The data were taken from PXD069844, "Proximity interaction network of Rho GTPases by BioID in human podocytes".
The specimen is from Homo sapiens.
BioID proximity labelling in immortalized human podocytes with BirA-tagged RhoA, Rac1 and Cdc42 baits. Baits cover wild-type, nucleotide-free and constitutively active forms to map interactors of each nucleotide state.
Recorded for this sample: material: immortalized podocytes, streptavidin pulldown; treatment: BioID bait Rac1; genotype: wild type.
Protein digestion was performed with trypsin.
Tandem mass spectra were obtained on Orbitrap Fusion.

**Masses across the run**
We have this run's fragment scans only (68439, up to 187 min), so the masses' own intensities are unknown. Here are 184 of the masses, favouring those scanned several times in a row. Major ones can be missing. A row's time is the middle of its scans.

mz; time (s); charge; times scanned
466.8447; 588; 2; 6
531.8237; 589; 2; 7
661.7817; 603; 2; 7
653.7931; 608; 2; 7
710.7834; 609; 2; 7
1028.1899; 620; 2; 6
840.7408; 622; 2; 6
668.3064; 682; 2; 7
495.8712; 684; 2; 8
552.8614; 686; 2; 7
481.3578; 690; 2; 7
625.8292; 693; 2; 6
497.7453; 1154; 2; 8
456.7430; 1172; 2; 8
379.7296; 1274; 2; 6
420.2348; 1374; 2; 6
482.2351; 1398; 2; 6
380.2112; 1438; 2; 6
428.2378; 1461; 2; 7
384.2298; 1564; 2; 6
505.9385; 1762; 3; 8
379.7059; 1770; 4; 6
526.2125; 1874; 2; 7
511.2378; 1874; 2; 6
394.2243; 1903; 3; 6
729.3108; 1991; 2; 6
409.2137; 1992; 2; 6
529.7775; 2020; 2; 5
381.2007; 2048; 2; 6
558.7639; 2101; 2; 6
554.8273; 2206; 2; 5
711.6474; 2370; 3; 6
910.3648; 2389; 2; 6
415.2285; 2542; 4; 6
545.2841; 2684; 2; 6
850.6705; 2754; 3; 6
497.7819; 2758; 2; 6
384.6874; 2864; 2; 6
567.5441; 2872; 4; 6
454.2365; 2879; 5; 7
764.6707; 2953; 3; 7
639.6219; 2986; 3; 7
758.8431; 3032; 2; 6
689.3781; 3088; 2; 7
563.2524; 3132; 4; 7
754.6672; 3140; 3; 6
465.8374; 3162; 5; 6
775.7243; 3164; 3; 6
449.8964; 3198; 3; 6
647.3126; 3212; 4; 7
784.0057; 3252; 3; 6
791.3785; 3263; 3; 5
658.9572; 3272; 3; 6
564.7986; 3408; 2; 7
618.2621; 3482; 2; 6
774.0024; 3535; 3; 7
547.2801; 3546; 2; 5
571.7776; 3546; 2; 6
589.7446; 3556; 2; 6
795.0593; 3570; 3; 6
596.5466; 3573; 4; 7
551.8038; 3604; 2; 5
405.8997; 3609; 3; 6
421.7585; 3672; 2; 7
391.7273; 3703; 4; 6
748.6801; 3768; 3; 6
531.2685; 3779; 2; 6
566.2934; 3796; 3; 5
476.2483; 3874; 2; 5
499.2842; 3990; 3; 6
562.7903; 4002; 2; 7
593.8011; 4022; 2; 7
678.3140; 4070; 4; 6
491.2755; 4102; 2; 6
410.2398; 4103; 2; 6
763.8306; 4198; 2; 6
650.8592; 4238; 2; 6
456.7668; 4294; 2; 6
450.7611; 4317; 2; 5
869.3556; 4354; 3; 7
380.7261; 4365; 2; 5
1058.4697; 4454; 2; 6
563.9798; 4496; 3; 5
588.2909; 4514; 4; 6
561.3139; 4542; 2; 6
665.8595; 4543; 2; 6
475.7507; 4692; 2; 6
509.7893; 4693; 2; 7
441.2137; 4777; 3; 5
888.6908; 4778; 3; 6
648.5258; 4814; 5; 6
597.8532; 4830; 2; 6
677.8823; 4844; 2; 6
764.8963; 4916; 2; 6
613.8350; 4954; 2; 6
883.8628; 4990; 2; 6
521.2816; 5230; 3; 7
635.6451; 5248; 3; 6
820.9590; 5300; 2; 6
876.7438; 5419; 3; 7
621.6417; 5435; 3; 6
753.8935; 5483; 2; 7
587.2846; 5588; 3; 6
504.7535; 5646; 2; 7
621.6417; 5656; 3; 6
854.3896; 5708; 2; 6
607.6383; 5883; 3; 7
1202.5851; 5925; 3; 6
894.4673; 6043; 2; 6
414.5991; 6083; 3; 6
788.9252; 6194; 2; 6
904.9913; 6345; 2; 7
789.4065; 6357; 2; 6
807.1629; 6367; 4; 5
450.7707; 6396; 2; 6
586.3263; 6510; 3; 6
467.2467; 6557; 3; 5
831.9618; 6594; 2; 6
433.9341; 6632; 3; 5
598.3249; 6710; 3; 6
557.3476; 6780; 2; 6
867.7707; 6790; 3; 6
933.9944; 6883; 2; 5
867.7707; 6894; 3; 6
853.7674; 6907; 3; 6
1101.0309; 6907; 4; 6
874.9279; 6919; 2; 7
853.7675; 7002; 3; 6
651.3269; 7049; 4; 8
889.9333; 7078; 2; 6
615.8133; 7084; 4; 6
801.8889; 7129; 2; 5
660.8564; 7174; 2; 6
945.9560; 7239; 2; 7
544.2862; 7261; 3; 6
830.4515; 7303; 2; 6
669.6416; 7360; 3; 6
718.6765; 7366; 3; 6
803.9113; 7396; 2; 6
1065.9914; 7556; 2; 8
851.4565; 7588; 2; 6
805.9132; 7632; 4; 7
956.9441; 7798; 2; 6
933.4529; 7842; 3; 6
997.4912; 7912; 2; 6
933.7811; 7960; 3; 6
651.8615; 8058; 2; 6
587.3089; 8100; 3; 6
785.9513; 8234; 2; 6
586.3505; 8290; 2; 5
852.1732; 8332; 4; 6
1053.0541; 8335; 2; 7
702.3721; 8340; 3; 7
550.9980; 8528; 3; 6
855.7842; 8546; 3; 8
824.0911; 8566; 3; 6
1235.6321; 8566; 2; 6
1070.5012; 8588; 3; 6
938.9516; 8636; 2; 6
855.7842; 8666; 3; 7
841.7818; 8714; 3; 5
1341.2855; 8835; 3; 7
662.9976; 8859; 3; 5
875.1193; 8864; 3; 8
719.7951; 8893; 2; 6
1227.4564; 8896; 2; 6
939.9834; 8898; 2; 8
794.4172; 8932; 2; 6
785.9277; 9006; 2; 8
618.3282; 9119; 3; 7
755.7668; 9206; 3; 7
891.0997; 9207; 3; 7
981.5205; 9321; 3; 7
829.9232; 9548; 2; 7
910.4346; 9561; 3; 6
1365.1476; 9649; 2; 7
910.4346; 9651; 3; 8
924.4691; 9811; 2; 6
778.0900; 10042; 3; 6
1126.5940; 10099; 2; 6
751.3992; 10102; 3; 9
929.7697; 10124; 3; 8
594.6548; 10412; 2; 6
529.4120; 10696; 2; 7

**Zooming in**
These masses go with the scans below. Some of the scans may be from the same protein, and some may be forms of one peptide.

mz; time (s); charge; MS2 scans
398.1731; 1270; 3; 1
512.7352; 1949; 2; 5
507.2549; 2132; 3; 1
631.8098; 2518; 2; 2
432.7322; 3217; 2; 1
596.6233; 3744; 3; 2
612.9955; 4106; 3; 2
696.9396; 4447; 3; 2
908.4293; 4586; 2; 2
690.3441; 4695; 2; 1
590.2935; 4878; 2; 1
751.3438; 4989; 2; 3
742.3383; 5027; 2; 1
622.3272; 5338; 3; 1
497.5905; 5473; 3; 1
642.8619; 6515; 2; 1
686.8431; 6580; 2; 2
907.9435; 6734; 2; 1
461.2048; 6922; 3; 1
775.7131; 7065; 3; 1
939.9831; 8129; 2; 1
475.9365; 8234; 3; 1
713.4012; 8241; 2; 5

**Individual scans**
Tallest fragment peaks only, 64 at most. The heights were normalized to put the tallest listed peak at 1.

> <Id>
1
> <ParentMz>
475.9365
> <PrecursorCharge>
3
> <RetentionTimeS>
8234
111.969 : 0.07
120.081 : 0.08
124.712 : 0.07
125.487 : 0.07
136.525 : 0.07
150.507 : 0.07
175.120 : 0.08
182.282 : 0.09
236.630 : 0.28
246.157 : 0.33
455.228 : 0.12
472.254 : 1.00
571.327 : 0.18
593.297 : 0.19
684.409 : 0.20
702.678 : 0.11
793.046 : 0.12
Fragment ions: {"y1": 175.12, "y2": 246.16, "y4": 472.25, "y4++": 236.63, "y5": 571.33, "y6": 684.41, "y4-NH3": 455.23}
Putative IDs:
1. EGDLITLLVPEAR | 0.90
From: BAR/IMD domain-containing adapter protein 2 (BAIAP2, Q9UQB8)

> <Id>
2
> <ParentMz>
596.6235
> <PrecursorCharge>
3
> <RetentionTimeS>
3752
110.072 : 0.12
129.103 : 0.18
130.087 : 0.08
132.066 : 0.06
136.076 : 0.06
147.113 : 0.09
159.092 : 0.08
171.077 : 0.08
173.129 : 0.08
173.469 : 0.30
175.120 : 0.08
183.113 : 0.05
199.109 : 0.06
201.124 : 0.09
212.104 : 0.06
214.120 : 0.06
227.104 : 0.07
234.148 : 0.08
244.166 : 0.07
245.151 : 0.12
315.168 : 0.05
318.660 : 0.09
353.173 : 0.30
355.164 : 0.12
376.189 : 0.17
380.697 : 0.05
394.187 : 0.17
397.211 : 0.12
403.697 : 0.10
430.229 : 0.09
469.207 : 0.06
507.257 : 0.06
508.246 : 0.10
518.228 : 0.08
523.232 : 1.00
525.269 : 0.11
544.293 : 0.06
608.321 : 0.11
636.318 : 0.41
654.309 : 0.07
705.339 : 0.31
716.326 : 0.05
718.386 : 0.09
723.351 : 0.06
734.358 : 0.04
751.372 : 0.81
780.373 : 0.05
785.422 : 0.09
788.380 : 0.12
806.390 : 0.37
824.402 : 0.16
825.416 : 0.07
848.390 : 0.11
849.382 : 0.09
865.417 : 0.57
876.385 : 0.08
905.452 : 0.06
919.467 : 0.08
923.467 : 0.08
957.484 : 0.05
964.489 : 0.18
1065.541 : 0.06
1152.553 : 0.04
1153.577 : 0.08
Fragment ions: {"y1": 147.11, "y2": 234.15, "y3": 397.21, "y3++": 199.11, "y4": 525.27, "y5": 654.31, "y6": 751.37, "y6++": 376.19, "y7": 865.42, "y8": 964.49, "y9": 1065.54, "y10": 1152.55, "b5": 394.19, "b6": 523.23, "b7": 636.32, "b7++": 318.66, "b8": 723.35, "b9": 824.40, "b10": 923.47, "y1-H2O": 129.10, "y1-NH3": 130.09, "y4-H2O": 507.26, "y4-NH3": 508.25, "y6-NH3": 734.36, "y7-NH3": 848.39, "y15-H2O++": 788.38, "b8-H2O": 705.34, "b8-H2O++": 353.17, "b9-H2O": 806.39, "b9-H2O++": 403.70, "b10-H2O": 905.45, "a7": 608.32, "internal IS-CO": 173.13, "internal IS-H2O": 183.11, "internal IS": 201.12, "internal NP": 212.10, "internal VN": 214.12, "internal PE": 227.10, "internal TVN": 315.17, "internal PEQ": 355.16, "internal NPEQ": 469.21, "internal PEQY": 518.23, "H immonium": 110.07, "Y immonium": 136.08}
Putative IDs:
1. HGAGAEISTVNPEQYSK | 0.99
From: Phosphatidylinositol 5-phosphate 4-kinase type-2 alpha (PIP4K2A, P48426) (or a close relative)

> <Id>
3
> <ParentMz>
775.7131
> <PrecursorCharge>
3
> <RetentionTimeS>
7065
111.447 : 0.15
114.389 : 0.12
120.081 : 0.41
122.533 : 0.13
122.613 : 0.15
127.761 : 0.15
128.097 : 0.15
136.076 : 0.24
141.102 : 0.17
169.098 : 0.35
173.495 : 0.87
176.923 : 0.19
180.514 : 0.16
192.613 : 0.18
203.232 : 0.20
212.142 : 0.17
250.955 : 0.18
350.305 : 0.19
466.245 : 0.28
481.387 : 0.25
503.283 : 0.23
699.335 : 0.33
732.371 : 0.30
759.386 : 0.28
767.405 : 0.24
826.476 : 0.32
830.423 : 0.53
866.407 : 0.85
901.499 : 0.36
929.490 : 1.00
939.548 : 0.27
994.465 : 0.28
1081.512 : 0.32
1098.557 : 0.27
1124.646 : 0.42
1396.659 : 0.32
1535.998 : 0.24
Fragment ions: {"y4": 466.25, "y8": 866.41, "y9": 994.47, "y13": 1396.66, "b6": 759.39, "b7": 830.42, "b8": 929.49, "a8": 901.50, "internal PA-CO": 141.10, "internal PA": 169.10, "F immonium": 120.08, "Y immonium": 136.08}
Putative IDs:
1. [Formyl]-QRPYSVAVPAFSQGLDDYGAR | 0.35
2. something else | 0.65
From: BAR/IMD domain-containing adapter protein 2 (BAIAP2, Q9UQB8), if the peptide is right

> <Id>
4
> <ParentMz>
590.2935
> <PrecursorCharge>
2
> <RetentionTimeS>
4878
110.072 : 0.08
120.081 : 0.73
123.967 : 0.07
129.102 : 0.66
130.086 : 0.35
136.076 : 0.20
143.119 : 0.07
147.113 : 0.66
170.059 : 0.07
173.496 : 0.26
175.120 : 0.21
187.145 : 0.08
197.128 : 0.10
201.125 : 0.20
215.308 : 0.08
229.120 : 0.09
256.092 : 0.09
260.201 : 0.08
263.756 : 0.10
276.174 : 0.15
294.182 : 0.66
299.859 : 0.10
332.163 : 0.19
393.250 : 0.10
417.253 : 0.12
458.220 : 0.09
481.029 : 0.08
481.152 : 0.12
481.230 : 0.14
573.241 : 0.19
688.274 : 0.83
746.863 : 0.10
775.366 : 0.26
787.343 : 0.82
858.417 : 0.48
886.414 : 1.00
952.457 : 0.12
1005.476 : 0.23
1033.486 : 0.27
Fragment ions: {"y1": 147.11, "y2": 294.18, "y3": 393.25, "b3": 458.22, "b4": 573.24, "b5": 688.27, "b6": 787.34, "b7": 886.41, "b8": 1033.49, "y1-H2O": 129.10, "y1-NH3": 130.09, "y2-H2O": 276.17, "y8-H2O": 1005.48, "a7": 858.42, "F immonium": 120.08}
Putative IDs:
1. RWDDDVVFK | 0.99
From: Spliceosome-associated protein CWC15 homolog (CWC15, Q9P013)

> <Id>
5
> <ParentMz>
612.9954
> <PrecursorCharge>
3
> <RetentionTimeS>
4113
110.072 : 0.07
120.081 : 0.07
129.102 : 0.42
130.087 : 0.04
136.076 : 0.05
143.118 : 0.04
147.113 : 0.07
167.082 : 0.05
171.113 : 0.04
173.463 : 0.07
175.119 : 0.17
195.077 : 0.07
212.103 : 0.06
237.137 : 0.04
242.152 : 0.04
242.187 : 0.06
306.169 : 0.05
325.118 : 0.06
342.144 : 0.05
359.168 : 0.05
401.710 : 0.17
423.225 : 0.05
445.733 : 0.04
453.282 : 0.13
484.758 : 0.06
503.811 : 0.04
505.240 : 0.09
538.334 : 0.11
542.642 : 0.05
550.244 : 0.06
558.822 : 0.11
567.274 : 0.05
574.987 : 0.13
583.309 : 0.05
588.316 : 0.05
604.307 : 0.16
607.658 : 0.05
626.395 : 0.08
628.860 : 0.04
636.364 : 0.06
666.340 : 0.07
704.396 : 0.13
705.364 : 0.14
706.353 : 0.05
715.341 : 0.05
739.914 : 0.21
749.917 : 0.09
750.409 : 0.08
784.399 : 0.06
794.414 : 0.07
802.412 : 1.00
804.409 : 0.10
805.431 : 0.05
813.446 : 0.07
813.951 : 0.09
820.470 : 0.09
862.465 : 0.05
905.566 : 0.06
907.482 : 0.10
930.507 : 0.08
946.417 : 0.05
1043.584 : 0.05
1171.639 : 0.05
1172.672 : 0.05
Fragment ions: {"y1": 175.12, "y4": 505.24, "y5": 604.31, "y6": 705.36, "y7": 802.41, "y7++": 401.71, "y8": 930.51, "y9": 1043.58, "y10": 1171.64, "y12++": 704.40, "y13++": 739.91, "y14++": 813.45, "y15+++": 574.99, "b2": 212.10, "b3": 359.17, "b5": 567.27, "b6": 666.34, "b7": 794.41, "b8": 907.48, "y7-H2O": 784.40, "b2-NH3": 195.08, "b3-NH3": 342.14, "b5-NH3": 550.24, "b8-NH3++": 445.73, "internal HV": 237.14, "internal QL": 242.15, "internal LK": 242.19, "H immonium": 110.07, "F immonium": 120.08, "y14++ isotope": 813.95}
Putative IDs:
1. NPFAHVQLKPTVTNDR | 0.99
From: BAR/IMD domain-containing adapter protein 2 (BAIAP2, Q9UQB8)

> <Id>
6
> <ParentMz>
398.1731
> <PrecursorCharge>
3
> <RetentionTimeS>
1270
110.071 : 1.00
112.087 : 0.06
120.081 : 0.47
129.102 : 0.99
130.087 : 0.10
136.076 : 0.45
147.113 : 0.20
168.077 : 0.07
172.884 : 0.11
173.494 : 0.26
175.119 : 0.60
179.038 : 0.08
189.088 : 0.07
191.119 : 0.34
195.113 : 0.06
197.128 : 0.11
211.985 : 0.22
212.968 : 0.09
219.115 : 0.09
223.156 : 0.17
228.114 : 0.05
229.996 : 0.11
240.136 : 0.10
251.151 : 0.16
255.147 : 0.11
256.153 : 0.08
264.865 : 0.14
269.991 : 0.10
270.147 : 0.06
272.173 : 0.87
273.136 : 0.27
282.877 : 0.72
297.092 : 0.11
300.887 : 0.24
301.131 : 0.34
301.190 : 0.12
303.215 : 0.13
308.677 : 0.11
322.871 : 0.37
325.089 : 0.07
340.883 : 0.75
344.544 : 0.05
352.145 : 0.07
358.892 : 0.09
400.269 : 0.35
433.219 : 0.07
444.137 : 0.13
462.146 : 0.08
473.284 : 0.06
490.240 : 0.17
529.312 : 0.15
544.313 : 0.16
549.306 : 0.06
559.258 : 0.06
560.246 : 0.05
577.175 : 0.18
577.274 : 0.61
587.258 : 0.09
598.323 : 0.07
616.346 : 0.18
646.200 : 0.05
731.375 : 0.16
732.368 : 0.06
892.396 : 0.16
Fragment ions: {"y1": 175.12, "y2": 272.17, "y3": 400.27, "y4": 529.31, "y5": 616.35, "y5++": 308.68, "y6": 731.38, "y7": 892.40, "b2": 301.13, "b3": 462.15, "b4": 577.18, "y2-NH3": 255.15, "y4-H2O++": 256.15, "b3-H2O": 444.14, "b5-H2O": 646.20, "a2": 273.14, "H immonium": 110.07, "R-NH3 immonium": 112.09, "Y immonium": 136.08}
Putative IDs:
1. HYC[Carboxymethyl]DSEKPR | 0.99
From: Testin (TES, Q9UGI8)

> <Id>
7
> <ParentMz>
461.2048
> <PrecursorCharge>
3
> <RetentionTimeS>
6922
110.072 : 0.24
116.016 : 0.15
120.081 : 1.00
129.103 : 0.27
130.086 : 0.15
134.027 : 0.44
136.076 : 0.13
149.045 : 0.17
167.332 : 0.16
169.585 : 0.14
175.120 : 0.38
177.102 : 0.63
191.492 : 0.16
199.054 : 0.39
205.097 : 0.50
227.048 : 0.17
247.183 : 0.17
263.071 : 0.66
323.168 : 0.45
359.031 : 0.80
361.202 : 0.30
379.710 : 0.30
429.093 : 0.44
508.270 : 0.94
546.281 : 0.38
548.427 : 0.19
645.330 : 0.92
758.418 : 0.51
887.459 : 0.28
Fragment ions: {"y1": 175.12, "y2": 361.20, "y3": 508.27, "y4": 645.33, "y4++": 323.17, "y5": 758.42, "y5++": 379.71, "y6": 887.46, "y8++": 546.28, "a1": 134.03, "a2": 263.07, "internal GF-CO": 177.10, "internal GF": 205.10, "H immonium": 110.07, "F immonium": 120.08}
Putative IDs:
1. C[Carboxymethyl]EGFELHFWR | 0.99
From: Testin (TES, Q9UGI8)

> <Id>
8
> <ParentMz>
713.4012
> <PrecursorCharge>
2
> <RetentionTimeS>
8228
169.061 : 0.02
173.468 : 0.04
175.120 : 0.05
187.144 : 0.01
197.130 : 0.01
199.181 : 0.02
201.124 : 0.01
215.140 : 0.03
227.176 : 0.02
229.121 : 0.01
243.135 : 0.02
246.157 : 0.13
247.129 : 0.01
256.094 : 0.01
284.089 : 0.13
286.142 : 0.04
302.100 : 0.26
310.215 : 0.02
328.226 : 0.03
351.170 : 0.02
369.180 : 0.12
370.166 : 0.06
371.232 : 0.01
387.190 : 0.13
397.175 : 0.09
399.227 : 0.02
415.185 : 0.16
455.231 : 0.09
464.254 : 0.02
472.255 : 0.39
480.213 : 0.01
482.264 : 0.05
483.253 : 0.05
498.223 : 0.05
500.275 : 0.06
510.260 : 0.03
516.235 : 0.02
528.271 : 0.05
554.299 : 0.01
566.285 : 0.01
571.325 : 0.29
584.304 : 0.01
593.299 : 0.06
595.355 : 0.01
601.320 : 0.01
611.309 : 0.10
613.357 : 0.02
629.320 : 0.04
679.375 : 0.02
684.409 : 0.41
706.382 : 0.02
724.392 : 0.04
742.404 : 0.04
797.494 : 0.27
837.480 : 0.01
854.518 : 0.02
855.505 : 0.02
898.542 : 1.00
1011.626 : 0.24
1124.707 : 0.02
The same neutral mass as scan 1, at another charge and at about the same time. Recurring here: that scan's y1, y2, y4, y5 and y6.
Fragment ions: {"y1": 175.12, "y2": 246.16, "y4": 472.26, "y5": 571.33, "y6": 684.41, "y7": 797.49, "y8": 898.54, "y9": 1011.63, "y10": 1124.71, "b3": 302.10, "b4": 415.19, "b5": 528.27, "b6": 629.32, "b7": 742.40, "y4-NH3": 455.23, "y5-NH3": 554.30, "b2-H2O": 169.06, "b3-H2O": 284.09, "b4-H2O": 397.18, "b5-H2O": 510.26, "b6-H2O": 611.31, "b7-H2O": 724.39, "b8-H2O": 837.48, "a4": 387.19, "a5": 500.28, "a6": 601.32, "internal IT-CO": 187.14, "internal VP": 197.13, "internal LI-CO": 199.18, "internal DL-CO": 201.12, "internal IT": 215.14, "internal LI": 227.18, "internal DL": 229.12, "internal GDL": 286.14, "internal LVP": 310.22, "internal LIT": 328.23, "internal GDLI": 399.23}
Putative IDs:
1. EGDLITLLVPEAR | 0.99
From: BAR/IMD domain-containing adapter protein 2 (BAIAP2, Q9UQB8)

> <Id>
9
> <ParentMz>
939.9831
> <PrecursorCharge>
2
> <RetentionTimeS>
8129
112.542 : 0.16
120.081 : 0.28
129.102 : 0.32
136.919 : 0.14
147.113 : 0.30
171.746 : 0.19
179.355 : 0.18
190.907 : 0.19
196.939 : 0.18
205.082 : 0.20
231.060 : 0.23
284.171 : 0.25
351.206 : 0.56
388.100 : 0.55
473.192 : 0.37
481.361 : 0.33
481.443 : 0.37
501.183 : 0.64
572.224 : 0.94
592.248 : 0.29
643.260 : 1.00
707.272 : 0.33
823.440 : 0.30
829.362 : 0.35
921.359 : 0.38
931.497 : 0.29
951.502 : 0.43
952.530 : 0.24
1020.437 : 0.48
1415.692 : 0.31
Fragment ions: nothing assigned
Putative IDs: unassigned

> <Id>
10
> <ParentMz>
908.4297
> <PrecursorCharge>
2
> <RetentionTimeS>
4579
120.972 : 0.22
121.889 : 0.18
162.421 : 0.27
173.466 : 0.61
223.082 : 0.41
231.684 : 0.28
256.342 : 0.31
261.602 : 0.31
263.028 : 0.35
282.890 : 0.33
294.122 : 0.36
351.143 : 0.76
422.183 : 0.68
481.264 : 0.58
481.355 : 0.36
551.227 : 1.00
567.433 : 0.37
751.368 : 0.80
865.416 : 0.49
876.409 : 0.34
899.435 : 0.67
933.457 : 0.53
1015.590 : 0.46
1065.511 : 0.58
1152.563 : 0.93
Compared with scan 2, this peptide measures about 28.00 Da heavier. Recurring here: that scan's y6, y7 and y10. Moved by the same mass: that scan's b5 to 422.18, b6 to 551.23.
Fragment ions: {"y6": 751.37, "y7": 865.42, "y10": 1152.56, "b2": 223.08, "b3": 294.12, "b4": 351.14, "b5": 422.18, "b6": 551.23, "b11": 1065.51, "b10-H2O": 933.46, "prec-H2O++": 899.44}
Putative IDs:
1. [Formyl]-HGAGAEISTVNPEQYSK | 0.85
2. something else | 0.15
From: Phosphatidylinositol 5-phosphate 4-kinase type-2 alpha (PIP4K2A, P48426) (or a close relative)

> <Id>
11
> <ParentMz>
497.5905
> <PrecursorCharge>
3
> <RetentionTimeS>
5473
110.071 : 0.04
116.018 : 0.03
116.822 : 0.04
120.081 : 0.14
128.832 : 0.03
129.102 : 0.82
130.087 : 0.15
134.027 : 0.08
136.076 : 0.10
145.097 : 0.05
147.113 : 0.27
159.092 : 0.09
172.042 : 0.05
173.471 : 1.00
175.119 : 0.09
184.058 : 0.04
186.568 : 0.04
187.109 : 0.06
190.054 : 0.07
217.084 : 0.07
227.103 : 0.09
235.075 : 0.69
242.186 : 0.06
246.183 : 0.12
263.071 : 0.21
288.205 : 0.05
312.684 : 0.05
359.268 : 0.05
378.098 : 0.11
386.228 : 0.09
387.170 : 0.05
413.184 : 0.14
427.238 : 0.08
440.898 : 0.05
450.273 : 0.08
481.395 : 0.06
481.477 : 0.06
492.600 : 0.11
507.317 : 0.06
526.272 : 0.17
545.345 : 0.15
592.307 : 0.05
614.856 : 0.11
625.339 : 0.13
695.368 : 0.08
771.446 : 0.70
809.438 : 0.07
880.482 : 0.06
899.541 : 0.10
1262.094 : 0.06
Fragment ions: {"y1": 147.11, "y2": 246.18, "y3": 359.27, "y4": 545.35, "y6": 771.45, "y6++": 386.23, "y7": 899.54, "y7++": 450.27, "y10++": 614.86, "y11++": 695.37, "b2": 263.07, "y1-H2O": 129.10, "y1-NH3": 130.09, "a2": 235.08, "internal TD": 217.08, "internal PE": 227.10, "internal IK": 242.19, "internal C[Carboxymethyl]TD": 378.10, "internal PEW": 413.18, "internal PEWL": 526.27, "internal PEWLV": 625.34, "W immonium": 159.09}
Putative IDs:
1. TC[Carboxymethyl]TDIKPEWLVK | 0.99
From: ATP-dependent RNA helicase DHX15 (DHX15, O43143)

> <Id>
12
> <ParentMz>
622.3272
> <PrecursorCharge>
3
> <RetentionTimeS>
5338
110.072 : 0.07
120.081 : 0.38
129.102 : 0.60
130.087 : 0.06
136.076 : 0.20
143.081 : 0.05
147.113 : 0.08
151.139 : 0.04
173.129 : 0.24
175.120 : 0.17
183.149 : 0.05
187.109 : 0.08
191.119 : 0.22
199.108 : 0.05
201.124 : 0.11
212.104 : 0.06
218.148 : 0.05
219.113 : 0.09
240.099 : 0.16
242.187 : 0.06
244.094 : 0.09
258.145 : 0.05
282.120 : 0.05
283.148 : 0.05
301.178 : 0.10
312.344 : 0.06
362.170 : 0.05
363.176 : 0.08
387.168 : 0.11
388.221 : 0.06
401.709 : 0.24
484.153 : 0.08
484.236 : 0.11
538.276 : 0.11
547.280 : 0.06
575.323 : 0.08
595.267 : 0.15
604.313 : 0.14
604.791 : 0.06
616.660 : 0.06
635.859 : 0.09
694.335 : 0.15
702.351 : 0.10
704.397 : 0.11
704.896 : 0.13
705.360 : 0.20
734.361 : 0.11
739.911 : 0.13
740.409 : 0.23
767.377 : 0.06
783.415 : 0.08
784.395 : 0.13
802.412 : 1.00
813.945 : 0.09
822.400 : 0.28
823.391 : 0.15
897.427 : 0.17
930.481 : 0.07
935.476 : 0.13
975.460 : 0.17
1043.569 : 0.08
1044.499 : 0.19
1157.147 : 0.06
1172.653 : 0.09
Compared with scan 5, this peptide measures about 28.00 Da heavier. Shared peaks include scan 5's y1, y5, y6, y7, y7++, y12++ and y13++. Shifted by that mass: scan 5's b2 to 240.10, b3 to 387.17, b5 to 595.27, b6 to 694.34, b7 to 822.40.
Fragment ions: {"y1": 175.12, "y5": 604.31, "y6": 705.36, "y7": 802.41, "y7++": 401.71, "y11++": 635.86, "y12++": 704.40, "y13++": 739.91, "b2": 240.10, "b3": 387.17, "b5": 595.27, "b6": 694.34, "b7": 822.40, "b8": 935.48, "y7-H2O": 784.40, "a2": 212.10, "prec-NH3+++": 616.66, "internal TV-CO": 173.13, "internal FA-CO": 191.12, "internal PT": 199.11, "internal TV": 201.12, "internal FA": 219.11, "internal LK": 242.19, "H immonium": 110.07, "F immonium": 120.08, "y12++ isotope": 704.90, "y13++ isotope": 740.41}
Putative IDs:
1. [Formyl]-NPFAHVQLKPTVTNDR | 0.85
2. something else | 0.15
From: BAR/IMD domain-containing adapter protein 2 (BAIAP2, Q9UQB8)

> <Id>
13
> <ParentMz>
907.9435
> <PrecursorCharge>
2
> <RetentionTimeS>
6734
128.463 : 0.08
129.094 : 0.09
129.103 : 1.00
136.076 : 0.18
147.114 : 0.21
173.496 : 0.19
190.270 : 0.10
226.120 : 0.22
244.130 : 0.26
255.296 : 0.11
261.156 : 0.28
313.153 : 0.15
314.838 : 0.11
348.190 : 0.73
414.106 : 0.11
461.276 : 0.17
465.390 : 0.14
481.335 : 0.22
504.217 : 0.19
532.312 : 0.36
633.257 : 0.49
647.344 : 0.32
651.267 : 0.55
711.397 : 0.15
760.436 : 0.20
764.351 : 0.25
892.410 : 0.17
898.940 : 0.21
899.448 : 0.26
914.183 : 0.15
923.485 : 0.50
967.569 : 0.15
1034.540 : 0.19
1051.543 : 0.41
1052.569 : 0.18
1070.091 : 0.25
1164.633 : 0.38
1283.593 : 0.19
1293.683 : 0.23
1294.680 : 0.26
Fragment ions: {"y1": 147.11, "y2": 261.16, "y3": 348.19, "y4": 461.28, "y5": 532.31, "y6": 647.34, "y7": 760.44, "y8": 923.49, "y9": 1051.54, "y10": 1164.63, "y11": 1293.68, "y12++": 711.40, "b5": 651.27, "b6": 764.35, "b7": 892.41, "b10": 1283.59, "y1-H2O": 129.10, "y2-NH3": 244.13, "b4-H2O": 504.22, "b5-H2O": 633.26, "prec-H2O++": 898.94, "prec-NH3++": 899.45, "Y immonium": 136.08, "y11 isotope": 1294.68}
Putative IDs:
1. [Formyl]-YSDKELQYIDAISNK | 0.85
2. something else | 0.15
From: BAR/IMD domain-containing adapter protein 2 (BAIAP2, Q9UQB8)

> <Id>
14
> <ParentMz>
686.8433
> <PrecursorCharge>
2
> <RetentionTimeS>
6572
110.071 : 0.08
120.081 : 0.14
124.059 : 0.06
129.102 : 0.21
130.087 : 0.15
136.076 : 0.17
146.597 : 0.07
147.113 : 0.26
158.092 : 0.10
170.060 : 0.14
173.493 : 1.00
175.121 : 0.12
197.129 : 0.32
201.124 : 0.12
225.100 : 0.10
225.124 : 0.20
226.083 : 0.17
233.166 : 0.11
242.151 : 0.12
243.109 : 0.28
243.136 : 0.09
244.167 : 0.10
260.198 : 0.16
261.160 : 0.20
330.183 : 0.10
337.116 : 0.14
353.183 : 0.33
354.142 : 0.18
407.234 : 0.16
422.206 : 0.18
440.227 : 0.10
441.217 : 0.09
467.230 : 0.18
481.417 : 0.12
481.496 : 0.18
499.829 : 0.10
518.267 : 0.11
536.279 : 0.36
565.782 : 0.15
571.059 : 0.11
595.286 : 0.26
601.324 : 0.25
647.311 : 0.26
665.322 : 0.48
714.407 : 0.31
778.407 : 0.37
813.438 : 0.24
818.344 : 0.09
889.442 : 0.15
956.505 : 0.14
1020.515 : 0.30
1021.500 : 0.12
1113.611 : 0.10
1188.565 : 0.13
Fragment ions: {"y1": 147.11, "y2": 260.20, "y3": 407.23, "y4": 536.28, "y5": 665.32, "y6": 778.41, "y8": 1020.52, "b2": 225.12, "b3": 353.18, "b4": 467.23, "b5": 595.29, "y1-H2O": 129.10, "y1-NH3": 130.09, "y4-H2O": 518.27, "y5-CH4SO": 601.32, "y5-H2O": 647.31, "y6-CH4SO": 714.41, "y7-NH3": 889.44, "y8-CH4SO": 956.51, "y9-H2O++": 565.78, "a2": 197.13, "internal IQ": 242.15, "internal QN": 243.11, "internal LE": 243.14}
Putative IDs:
1. [Gln->pyro-Glu]-QIQNQLEEM[Oxidation]LK | 0.99
From: BAR/IMD domain-containing adapter protein 2 (BAIAP2, Q9UQB8)

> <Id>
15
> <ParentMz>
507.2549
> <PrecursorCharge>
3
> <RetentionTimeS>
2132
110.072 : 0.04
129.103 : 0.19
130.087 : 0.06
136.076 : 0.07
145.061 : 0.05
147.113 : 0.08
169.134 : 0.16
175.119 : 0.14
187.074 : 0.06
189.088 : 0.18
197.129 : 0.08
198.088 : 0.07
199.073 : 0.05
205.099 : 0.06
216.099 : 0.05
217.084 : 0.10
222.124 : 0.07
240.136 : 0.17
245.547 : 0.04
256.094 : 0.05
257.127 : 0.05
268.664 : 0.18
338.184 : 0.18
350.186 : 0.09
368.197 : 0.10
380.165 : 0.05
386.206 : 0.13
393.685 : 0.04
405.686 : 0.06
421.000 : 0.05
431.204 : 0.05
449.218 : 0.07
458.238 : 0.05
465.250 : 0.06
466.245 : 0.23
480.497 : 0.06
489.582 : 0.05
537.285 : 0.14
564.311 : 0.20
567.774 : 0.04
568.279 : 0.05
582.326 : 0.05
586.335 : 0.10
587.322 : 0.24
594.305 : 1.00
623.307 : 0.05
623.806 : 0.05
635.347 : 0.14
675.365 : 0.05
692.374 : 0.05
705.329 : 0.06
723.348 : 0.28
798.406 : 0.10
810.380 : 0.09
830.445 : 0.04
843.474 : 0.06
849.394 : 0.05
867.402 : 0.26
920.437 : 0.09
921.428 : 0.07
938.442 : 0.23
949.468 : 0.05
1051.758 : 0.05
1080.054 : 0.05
Fragment ions: {"y1": 175.12, "y2": 338.18, "y3": 466.25, "y4": 537.29, "y5": 594.31, "y6": 723.35, "y7": 810.38, "y8": 867.40, "y9": 938.44, "b3": 386.21, "b5": 582.33, "y3-NH3": 449.22, "y6-H2O": 705.33, "y8-H2O": 849.39, "y9-H2O": 920.44, "y12-NH3++": 623.31, "b2-H2O": 240.14, "b3-H2O": 368.20, "b4-H2O": 465.25, "b5-H2O": 564.31, "b7-H2O": 692.37, "internal GS": 145.06, "internal PV-CO": 169.13, "internal EG": 187.07, "internal SE-CO": 189.09, "internal PV": 197.13, "internal AGS-H2O": 198.09, "internal SE-H2O": 199.07, "internal AGS": 216.10, "internal SE": 217.08, "internal GAQ": 257.13, "Y immonium": 136.08, "y12-NH3++ isotope": 623.81}
Putative IDs:
1. EKQPVAGSEGAQYR | 0.99
From: Testin (TES, Q9UGI8)

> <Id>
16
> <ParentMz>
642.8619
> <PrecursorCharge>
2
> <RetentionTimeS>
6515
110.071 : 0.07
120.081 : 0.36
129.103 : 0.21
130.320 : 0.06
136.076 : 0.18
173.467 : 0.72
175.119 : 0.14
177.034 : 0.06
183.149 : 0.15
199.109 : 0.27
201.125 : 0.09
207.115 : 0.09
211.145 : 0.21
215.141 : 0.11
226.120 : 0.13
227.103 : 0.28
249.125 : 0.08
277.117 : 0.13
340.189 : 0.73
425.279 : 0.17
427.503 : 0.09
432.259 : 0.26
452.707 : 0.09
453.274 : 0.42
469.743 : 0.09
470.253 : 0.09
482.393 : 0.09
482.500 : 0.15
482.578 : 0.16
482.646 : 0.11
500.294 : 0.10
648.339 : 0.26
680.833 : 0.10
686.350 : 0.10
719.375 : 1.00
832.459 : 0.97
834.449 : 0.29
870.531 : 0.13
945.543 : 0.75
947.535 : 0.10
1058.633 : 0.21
Fragment ions: {"y1": 175.12, "y6": 719.38, "y7": 832.46, "y8": 945.54, "y9": 1058.63, "b2": 227.10, "b3": 340.19, "b4": 453.27, "a2": 199.11, "a4": 425.28, "internal PL-CO": 183.15, "internal IS": 201.13, "internal PL": 211.15}
Putative IDs:
1. EPLIISKDDVR | 0.98
From: Cadherin-9 (CDH9, Q9ULB4)

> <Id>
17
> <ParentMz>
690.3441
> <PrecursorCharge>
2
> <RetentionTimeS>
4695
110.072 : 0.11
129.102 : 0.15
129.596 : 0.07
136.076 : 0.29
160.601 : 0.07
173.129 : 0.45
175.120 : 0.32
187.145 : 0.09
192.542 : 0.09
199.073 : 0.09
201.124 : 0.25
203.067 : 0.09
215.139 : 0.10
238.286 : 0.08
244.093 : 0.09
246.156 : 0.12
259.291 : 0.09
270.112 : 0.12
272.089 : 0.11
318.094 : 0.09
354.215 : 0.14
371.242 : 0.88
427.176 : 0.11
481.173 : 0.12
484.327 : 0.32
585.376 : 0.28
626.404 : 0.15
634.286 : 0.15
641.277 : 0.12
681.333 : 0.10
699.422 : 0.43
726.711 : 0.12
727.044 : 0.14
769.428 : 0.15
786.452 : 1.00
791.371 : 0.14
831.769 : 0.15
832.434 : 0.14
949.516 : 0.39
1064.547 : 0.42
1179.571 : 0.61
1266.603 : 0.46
Fragment ions: {"y1": 175.12, "y3": 371.24, "y4": 484.33, "y5": 585.38, "y6": 699.42, "y7": 786.45, "y8": 949.52, "y9": 1064.55, "y10": 1179.57, "y11": 1266.60, "b2": 201.12, "y3-NH3": 354.22, "y7-NH3": 769.43, "a2": 173.13, "internal TL-CO": 187.15, "internal SD": 203.07, "internal TL": 215.14, "internal SDS[Formyl]": 318.09, "Y immonium": 136.08}
Putative IDs:
1. LSDS[Formyl]YSNTLPVR | 0.90
From: BAR/IMD domain-containing adapter protein 2 (BAIAP2, Q9UQB8)

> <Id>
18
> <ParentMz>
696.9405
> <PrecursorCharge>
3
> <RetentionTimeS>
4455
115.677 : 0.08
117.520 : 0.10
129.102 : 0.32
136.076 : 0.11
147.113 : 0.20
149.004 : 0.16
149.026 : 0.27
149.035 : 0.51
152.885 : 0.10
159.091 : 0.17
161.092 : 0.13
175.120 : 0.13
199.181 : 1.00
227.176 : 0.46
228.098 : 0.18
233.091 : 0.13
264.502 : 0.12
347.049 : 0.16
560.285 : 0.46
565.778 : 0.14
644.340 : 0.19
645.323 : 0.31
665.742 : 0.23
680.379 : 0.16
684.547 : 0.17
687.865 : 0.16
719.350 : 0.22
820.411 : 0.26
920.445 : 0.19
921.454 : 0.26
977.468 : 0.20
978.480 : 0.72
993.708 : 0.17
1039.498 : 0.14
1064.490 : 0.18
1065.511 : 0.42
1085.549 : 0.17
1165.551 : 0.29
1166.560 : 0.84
Fragment ions: nothing assigned
Putative IDs: no confident match

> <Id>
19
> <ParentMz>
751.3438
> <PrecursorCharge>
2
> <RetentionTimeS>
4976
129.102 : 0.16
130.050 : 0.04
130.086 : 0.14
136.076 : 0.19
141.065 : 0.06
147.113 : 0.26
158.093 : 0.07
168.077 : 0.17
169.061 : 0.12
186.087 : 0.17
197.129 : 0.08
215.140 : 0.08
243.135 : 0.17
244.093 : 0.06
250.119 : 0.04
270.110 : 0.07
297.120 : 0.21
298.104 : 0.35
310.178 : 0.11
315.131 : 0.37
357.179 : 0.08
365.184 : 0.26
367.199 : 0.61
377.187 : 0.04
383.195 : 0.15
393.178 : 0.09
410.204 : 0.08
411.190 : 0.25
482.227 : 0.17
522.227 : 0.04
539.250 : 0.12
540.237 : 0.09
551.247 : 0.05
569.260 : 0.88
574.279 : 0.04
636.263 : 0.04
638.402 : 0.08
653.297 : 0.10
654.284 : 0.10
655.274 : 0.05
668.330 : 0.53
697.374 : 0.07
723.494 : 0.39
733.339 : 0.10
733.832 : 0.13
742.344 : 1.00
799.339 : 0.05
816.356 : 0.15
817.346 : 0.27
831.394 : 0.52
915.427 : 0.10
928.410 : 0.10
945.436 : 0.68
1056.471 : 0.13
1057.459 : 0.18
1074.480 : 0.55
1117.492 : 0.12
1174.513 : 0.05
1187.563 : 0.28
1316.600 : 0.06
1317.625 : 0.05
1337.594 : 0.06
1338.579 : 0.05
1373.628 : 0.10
Fragment ions: {"y1": 147.11, "y2": 310.18, "y3": 367.20, "y4": 482.23, "y5": 569.26, "y6": 668.33, "y7": 831.39, "y8": 945.44, "y9": 1074.48, "y10": 1187.56, "y11": 1316.60, "y12": 1373.63, "b2": 186.09, "b3": 315.13, "y1-H2O": 129.10, "y1-NH3": 130.09, "y5-H2O": 551.25, "y8-NH3": 928.41, "y9-H2O": 1056.47, "y9-NH3": 1057.46, "b2-H2O": 168.08, "b2-NH3": 169.06, "b3-H2O": 297.12, "b3-NH3": 298.10, "b4-H2O": 410.20, "b4-NH3": 411.19, "b5-H2O": 539.25, "b5-NH3": 540.24, "b6-H2O": 653.30, "b7-H2O": 816.36, "b7-NH3": 817.35, "b8-H2O": 915.43, "b10-H2O": 1117.49, "b11-H2O": 1174.51, "a2": 158.09, "prec-H2O++": 742.34, "internal EL-CO": 215.14, "internal EL": 243.14, "internal EN": 244.09, "internal LEN": 357.18, "Y immonium": 136.08}
Putative IDs:
1. QGELENYVSDGYK | 0.99
From: BAR/IMD domain-containing adapter protein 2 (BAIAP2, Q9UQB8)

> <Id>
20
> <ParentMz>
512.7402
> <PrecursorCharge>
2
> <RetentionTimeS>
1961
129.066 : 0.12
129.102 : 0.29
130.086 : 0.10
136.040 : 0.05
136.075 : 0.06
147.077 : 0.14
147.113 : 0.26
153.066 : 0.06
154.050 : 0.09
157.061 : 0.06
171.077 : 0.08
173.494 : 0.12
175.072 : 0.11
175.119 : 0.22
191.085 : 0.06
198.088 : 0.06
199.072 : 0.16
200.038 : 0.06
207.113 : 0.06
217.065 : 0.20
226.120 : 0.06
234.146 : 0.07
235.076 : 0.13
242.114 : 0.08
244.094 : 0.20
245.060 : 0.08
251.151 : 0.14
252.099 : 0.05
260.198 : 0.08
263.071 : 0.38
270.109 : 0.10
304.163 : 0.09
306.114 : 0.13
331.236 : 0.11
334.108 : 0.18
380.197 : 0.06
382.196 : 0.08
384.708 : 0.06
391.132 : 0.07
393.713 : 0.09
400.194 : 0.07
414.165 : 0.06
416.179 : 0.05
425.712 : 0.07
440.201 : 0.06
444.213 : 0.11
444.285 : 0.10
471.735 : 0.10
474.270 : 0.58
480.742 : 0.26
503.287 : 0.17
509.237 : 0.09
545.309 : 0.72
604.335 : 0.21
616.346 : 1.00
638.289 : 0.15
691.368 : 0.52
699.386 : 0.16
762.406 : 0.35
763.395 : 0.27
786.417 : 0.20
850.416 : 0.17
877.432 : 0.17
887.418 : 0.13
Fragment ions: {"y1": 175.12, "y2": 304.16, "y4": 474.27, "y5": 545.31, "y6": 616.35, "y7++": 382.20, "y8": 850.42, "y8++": 425.71, "b2": 175.07, "y7-CH4SO": 699.39, "y8-CH4SO": 786.42, "y8-CH4SO++": 393.71, "b2-H2O": 157.06, "b3-H2O": 244.09, "b4-H2O": 391.13, "b5-CH4SO": 416.18, "a2": 147.08, "prec-CH4SO++": 480.74, "internal SM[Oxidation]A": 306.11}
Putative IDs:
1. SSSM[Oxidation]AAGLER | 0.99
From: BAR/IMD domain-containing adapter protein 2 (BAIAP2, Q9UQB8)
Looks chimeric with: M[Oxidation]DASTGDAIK (2+), giving y1 147.11, y2 260.20, b2 263.07, y3 331.24, b3 334.11, y5 503.29, y6 604.34, y7 691.37, y8 762.41, y9 877.43

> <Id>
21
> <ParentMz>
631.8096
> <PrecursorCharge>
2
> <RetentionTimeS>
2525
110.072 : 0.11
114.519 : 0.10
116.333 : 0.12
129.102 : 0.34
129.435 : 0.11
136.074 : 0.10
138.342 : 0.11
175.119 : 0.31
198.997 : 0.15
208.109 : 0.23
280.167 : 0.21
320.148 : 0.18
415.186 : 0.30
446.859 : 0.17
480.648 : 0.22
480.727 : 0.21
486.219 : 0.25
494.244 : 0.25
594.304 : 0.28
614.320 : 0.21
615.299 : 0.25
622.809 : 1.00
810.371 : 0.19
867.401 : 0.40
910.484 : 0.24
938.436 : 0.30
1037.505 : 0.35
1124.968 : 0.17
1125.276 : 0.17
Relative to scan 15, the neutral mass is about 257.14 Da lighter. The peaks in common include scan 15's y1, y5, y7, y8 and y9.
Fragment ions: {"y1": 175.12, "y5": 594.30, "y7": 810.37, "y8": 867.40, "y9": 938.44, "y10": 1037.51, "b2-H2O": 208.11, "prec-H2O++": 622.81, "Y immonium": 136.07}
Putative IDs:
1. QPVAGSEGAQYR | 0.99
From: Testin (TES, Q9UGI8)

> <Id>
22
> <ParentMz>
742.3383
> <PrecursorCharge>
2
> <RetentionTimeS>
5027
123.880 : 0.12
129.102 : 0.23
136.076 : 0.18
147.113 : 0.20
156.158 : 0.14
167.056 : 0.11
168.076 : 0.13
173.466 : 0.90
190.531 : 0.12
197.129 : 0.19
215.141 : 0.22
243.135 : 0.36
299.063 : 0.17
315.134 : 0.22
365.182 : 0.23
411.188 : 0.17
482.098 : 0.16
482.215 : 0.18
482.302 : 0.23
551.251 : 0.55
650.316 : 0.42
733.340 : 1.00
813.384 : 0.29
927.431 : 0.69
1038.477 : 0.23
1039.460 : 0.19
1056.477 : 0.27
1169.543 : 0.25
Compared with scan 19, the neutral mass is about 18.01 Da lighter. The peaks in common include scan 19's b3 and y1. Moved by the same mass: scan 19's y5 to 551.25, y6 to 650.32, y7 to 813.38, y8 to 927.43, y9 to 1056.48.
Fragment ions: {"y1": 147.11, "y5": 551.25, "y6": 650.32, "y7": 813.38, "y8": 927.43, "y9": 1056.48, "y10": 1169.54, "b3": 315.13, "y1-H2O": 129.10, "y9-H2O": 1038.48, "y9-NH3": 1039.46, "b2-H2O": 168.08, "b4-NH3": 411.19, "prec-H2O++": 733.34, "internal EL-CO": 215.14, "internal EL": 243.14, "Y immonium": 136.08}
Putative IDs:
1. QGELENYVSD[Dehydrated]GYK | 0.60
2. QGELENYVS[Dehydrated]DGYK | 0.30
Positional isomers that this scan does not fully resolve.
From: BAR/IMD domain-containing adapter protein 2 (BAIAP2, Q9UQB8)

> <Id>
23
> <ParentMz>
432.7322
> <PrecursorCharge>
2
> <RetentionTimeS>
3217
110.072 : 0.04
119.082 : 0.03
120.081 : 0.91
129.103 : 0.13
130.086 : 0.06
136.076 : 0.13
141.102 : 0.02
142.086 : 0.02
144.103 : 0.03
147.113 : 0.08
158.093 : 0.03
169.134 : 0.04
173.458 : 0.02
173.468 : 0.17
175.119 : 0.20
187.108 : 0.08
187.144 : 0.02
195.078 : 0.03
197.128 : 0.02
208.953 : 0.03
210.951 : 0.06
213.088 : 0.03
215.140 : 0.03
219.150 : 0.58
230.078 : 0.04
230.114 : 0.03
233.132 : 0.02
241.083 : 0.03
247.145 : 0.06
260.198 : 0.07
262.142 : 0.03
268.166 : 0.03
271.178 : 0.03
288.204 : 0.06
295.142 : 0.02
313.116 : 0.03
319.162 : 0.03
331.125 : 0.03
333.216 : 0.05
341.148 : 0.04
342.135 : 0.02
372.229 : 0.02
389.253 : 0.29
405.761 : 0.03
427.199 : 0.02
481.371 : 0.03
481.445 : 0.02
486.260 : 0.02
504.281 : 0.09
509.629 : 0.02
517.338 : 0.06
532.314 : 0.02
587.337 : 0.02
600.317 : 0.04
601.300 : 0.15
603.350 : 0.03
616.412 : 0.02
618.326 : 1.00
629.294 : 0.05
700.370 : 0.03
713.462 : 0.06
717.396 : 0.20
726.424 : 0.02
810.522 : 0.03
Fragment ions: {"y1": 175.12, "y2": 288.20, "y3": 389.25, "y4": 504.28, "y5": 618.33, "y6": 717.40, "b2": 247.15, "y1-NH3": 158.09, "y2-NH3": 271.18, "y3-NH3": 372.23, "y5-H2O": 600.32, "y5-NH3": 601.30, "y6-NH3": 700.37, "a2": 219.15, "internal TL-CO": 187.14, "internal TL-H2O": 197.13, "internal TL": 215.14, "internal ND": 230.08, "internal NDT-H2O": 313.12, "internal NDT": 331.13, "F immonium": 120.08}
Putative IDs:
1. FVNDTLR | 0.99
From: Spliceosome-associated protein CWC15 homolog (CWC15, Q9P013)

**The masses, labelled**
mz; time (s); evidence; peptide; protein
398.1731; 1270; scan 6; HYC[Carboxymethyl]DSEKPR; TES
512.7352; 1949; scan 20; SSSM[Oxidation]AAGLER; BAIAP2
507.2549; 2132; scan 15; EKQPVAGSEGAQYR; TES
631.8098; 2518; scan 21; QPVAGSEGAQYR; TES
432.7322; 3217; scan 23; FVNDTLR; CWC15
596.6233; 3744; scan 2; HGAGAEISTVNPEQYSK; PIP4K2A (or a close relative)
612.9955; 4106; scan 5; NPFAHVQLKPTVTNDR; BAIAP2
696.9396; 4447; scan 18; unknown; -
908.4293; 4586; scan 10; [Formyl]-HGAGAEISTVNPEQYSK; PIP4K2A (or a close relative)
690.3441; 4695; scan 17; LSDS[Formyl]YSNTLPVR; BAIAP2
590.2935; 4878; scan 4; RWDDDVVFK; CWC15
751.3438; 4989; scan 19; QGELENYVSDGYK; BAIAP2
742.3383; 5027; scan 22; QGELENYVSD[Dehydrated]GYK (site uncertain); BAIAP2
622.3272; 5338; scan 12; [Formyl]-NPFAHVQLKPTVTNDR; BAIAP2
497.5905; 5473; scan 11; TC[Carboxymethyl]TDIKPEWLVK; DHX15
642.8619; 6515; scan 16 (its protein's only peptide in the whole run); EPLIISKDDVR; CDH9 (rests on one peptide)
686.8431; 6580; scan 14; [Gln->pyro-Glu]-QIQNQLEEM[Oxidation]LK; BAIAP2
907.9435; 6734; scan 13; [Formyl]-YSDKELQYIDAISNK; BAIAP2
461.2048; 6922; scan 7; C[Carboxymethyl]EGFELHFWR; TES
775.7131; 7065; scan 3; [Formyl]-QRPYSVAVPAFSQGLDDYGAR (only a guess); BAIAP2, if the peptide is right
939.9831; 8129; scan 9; unknown; -
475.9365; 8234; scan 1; EGDLITLLVPEAR; BAIAP2
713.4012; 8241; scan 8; EGDLITLLVPEAR; BAIAP2

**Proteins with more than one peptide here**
- Scans 1, 5, 8, 12, 13, 14, 17, 19, 20 and 22: 7 peptides of BAR/IMD domain-containing adapter protein 2 (BAIAP2, Q9UQB8). These scans cover residues 85-95, 157-184, 333-344, 364-373, 398-410 and 513-528 of its 552 residues. Scan 3 may belong here too.
- Scans 4 and 23: 2 peptides of Spliceosome-associated protein CWC15 homolog (CWC15, Q9P013). These scans cover residues 187-195 and 210-216 of its 229 residues.
- Scans 6, 7, 15 and 21: 4 peptides of Testin (TES, Q9UGI8). These scans cover residues 29-38, 133-146 and 292-300 of its 421 residues.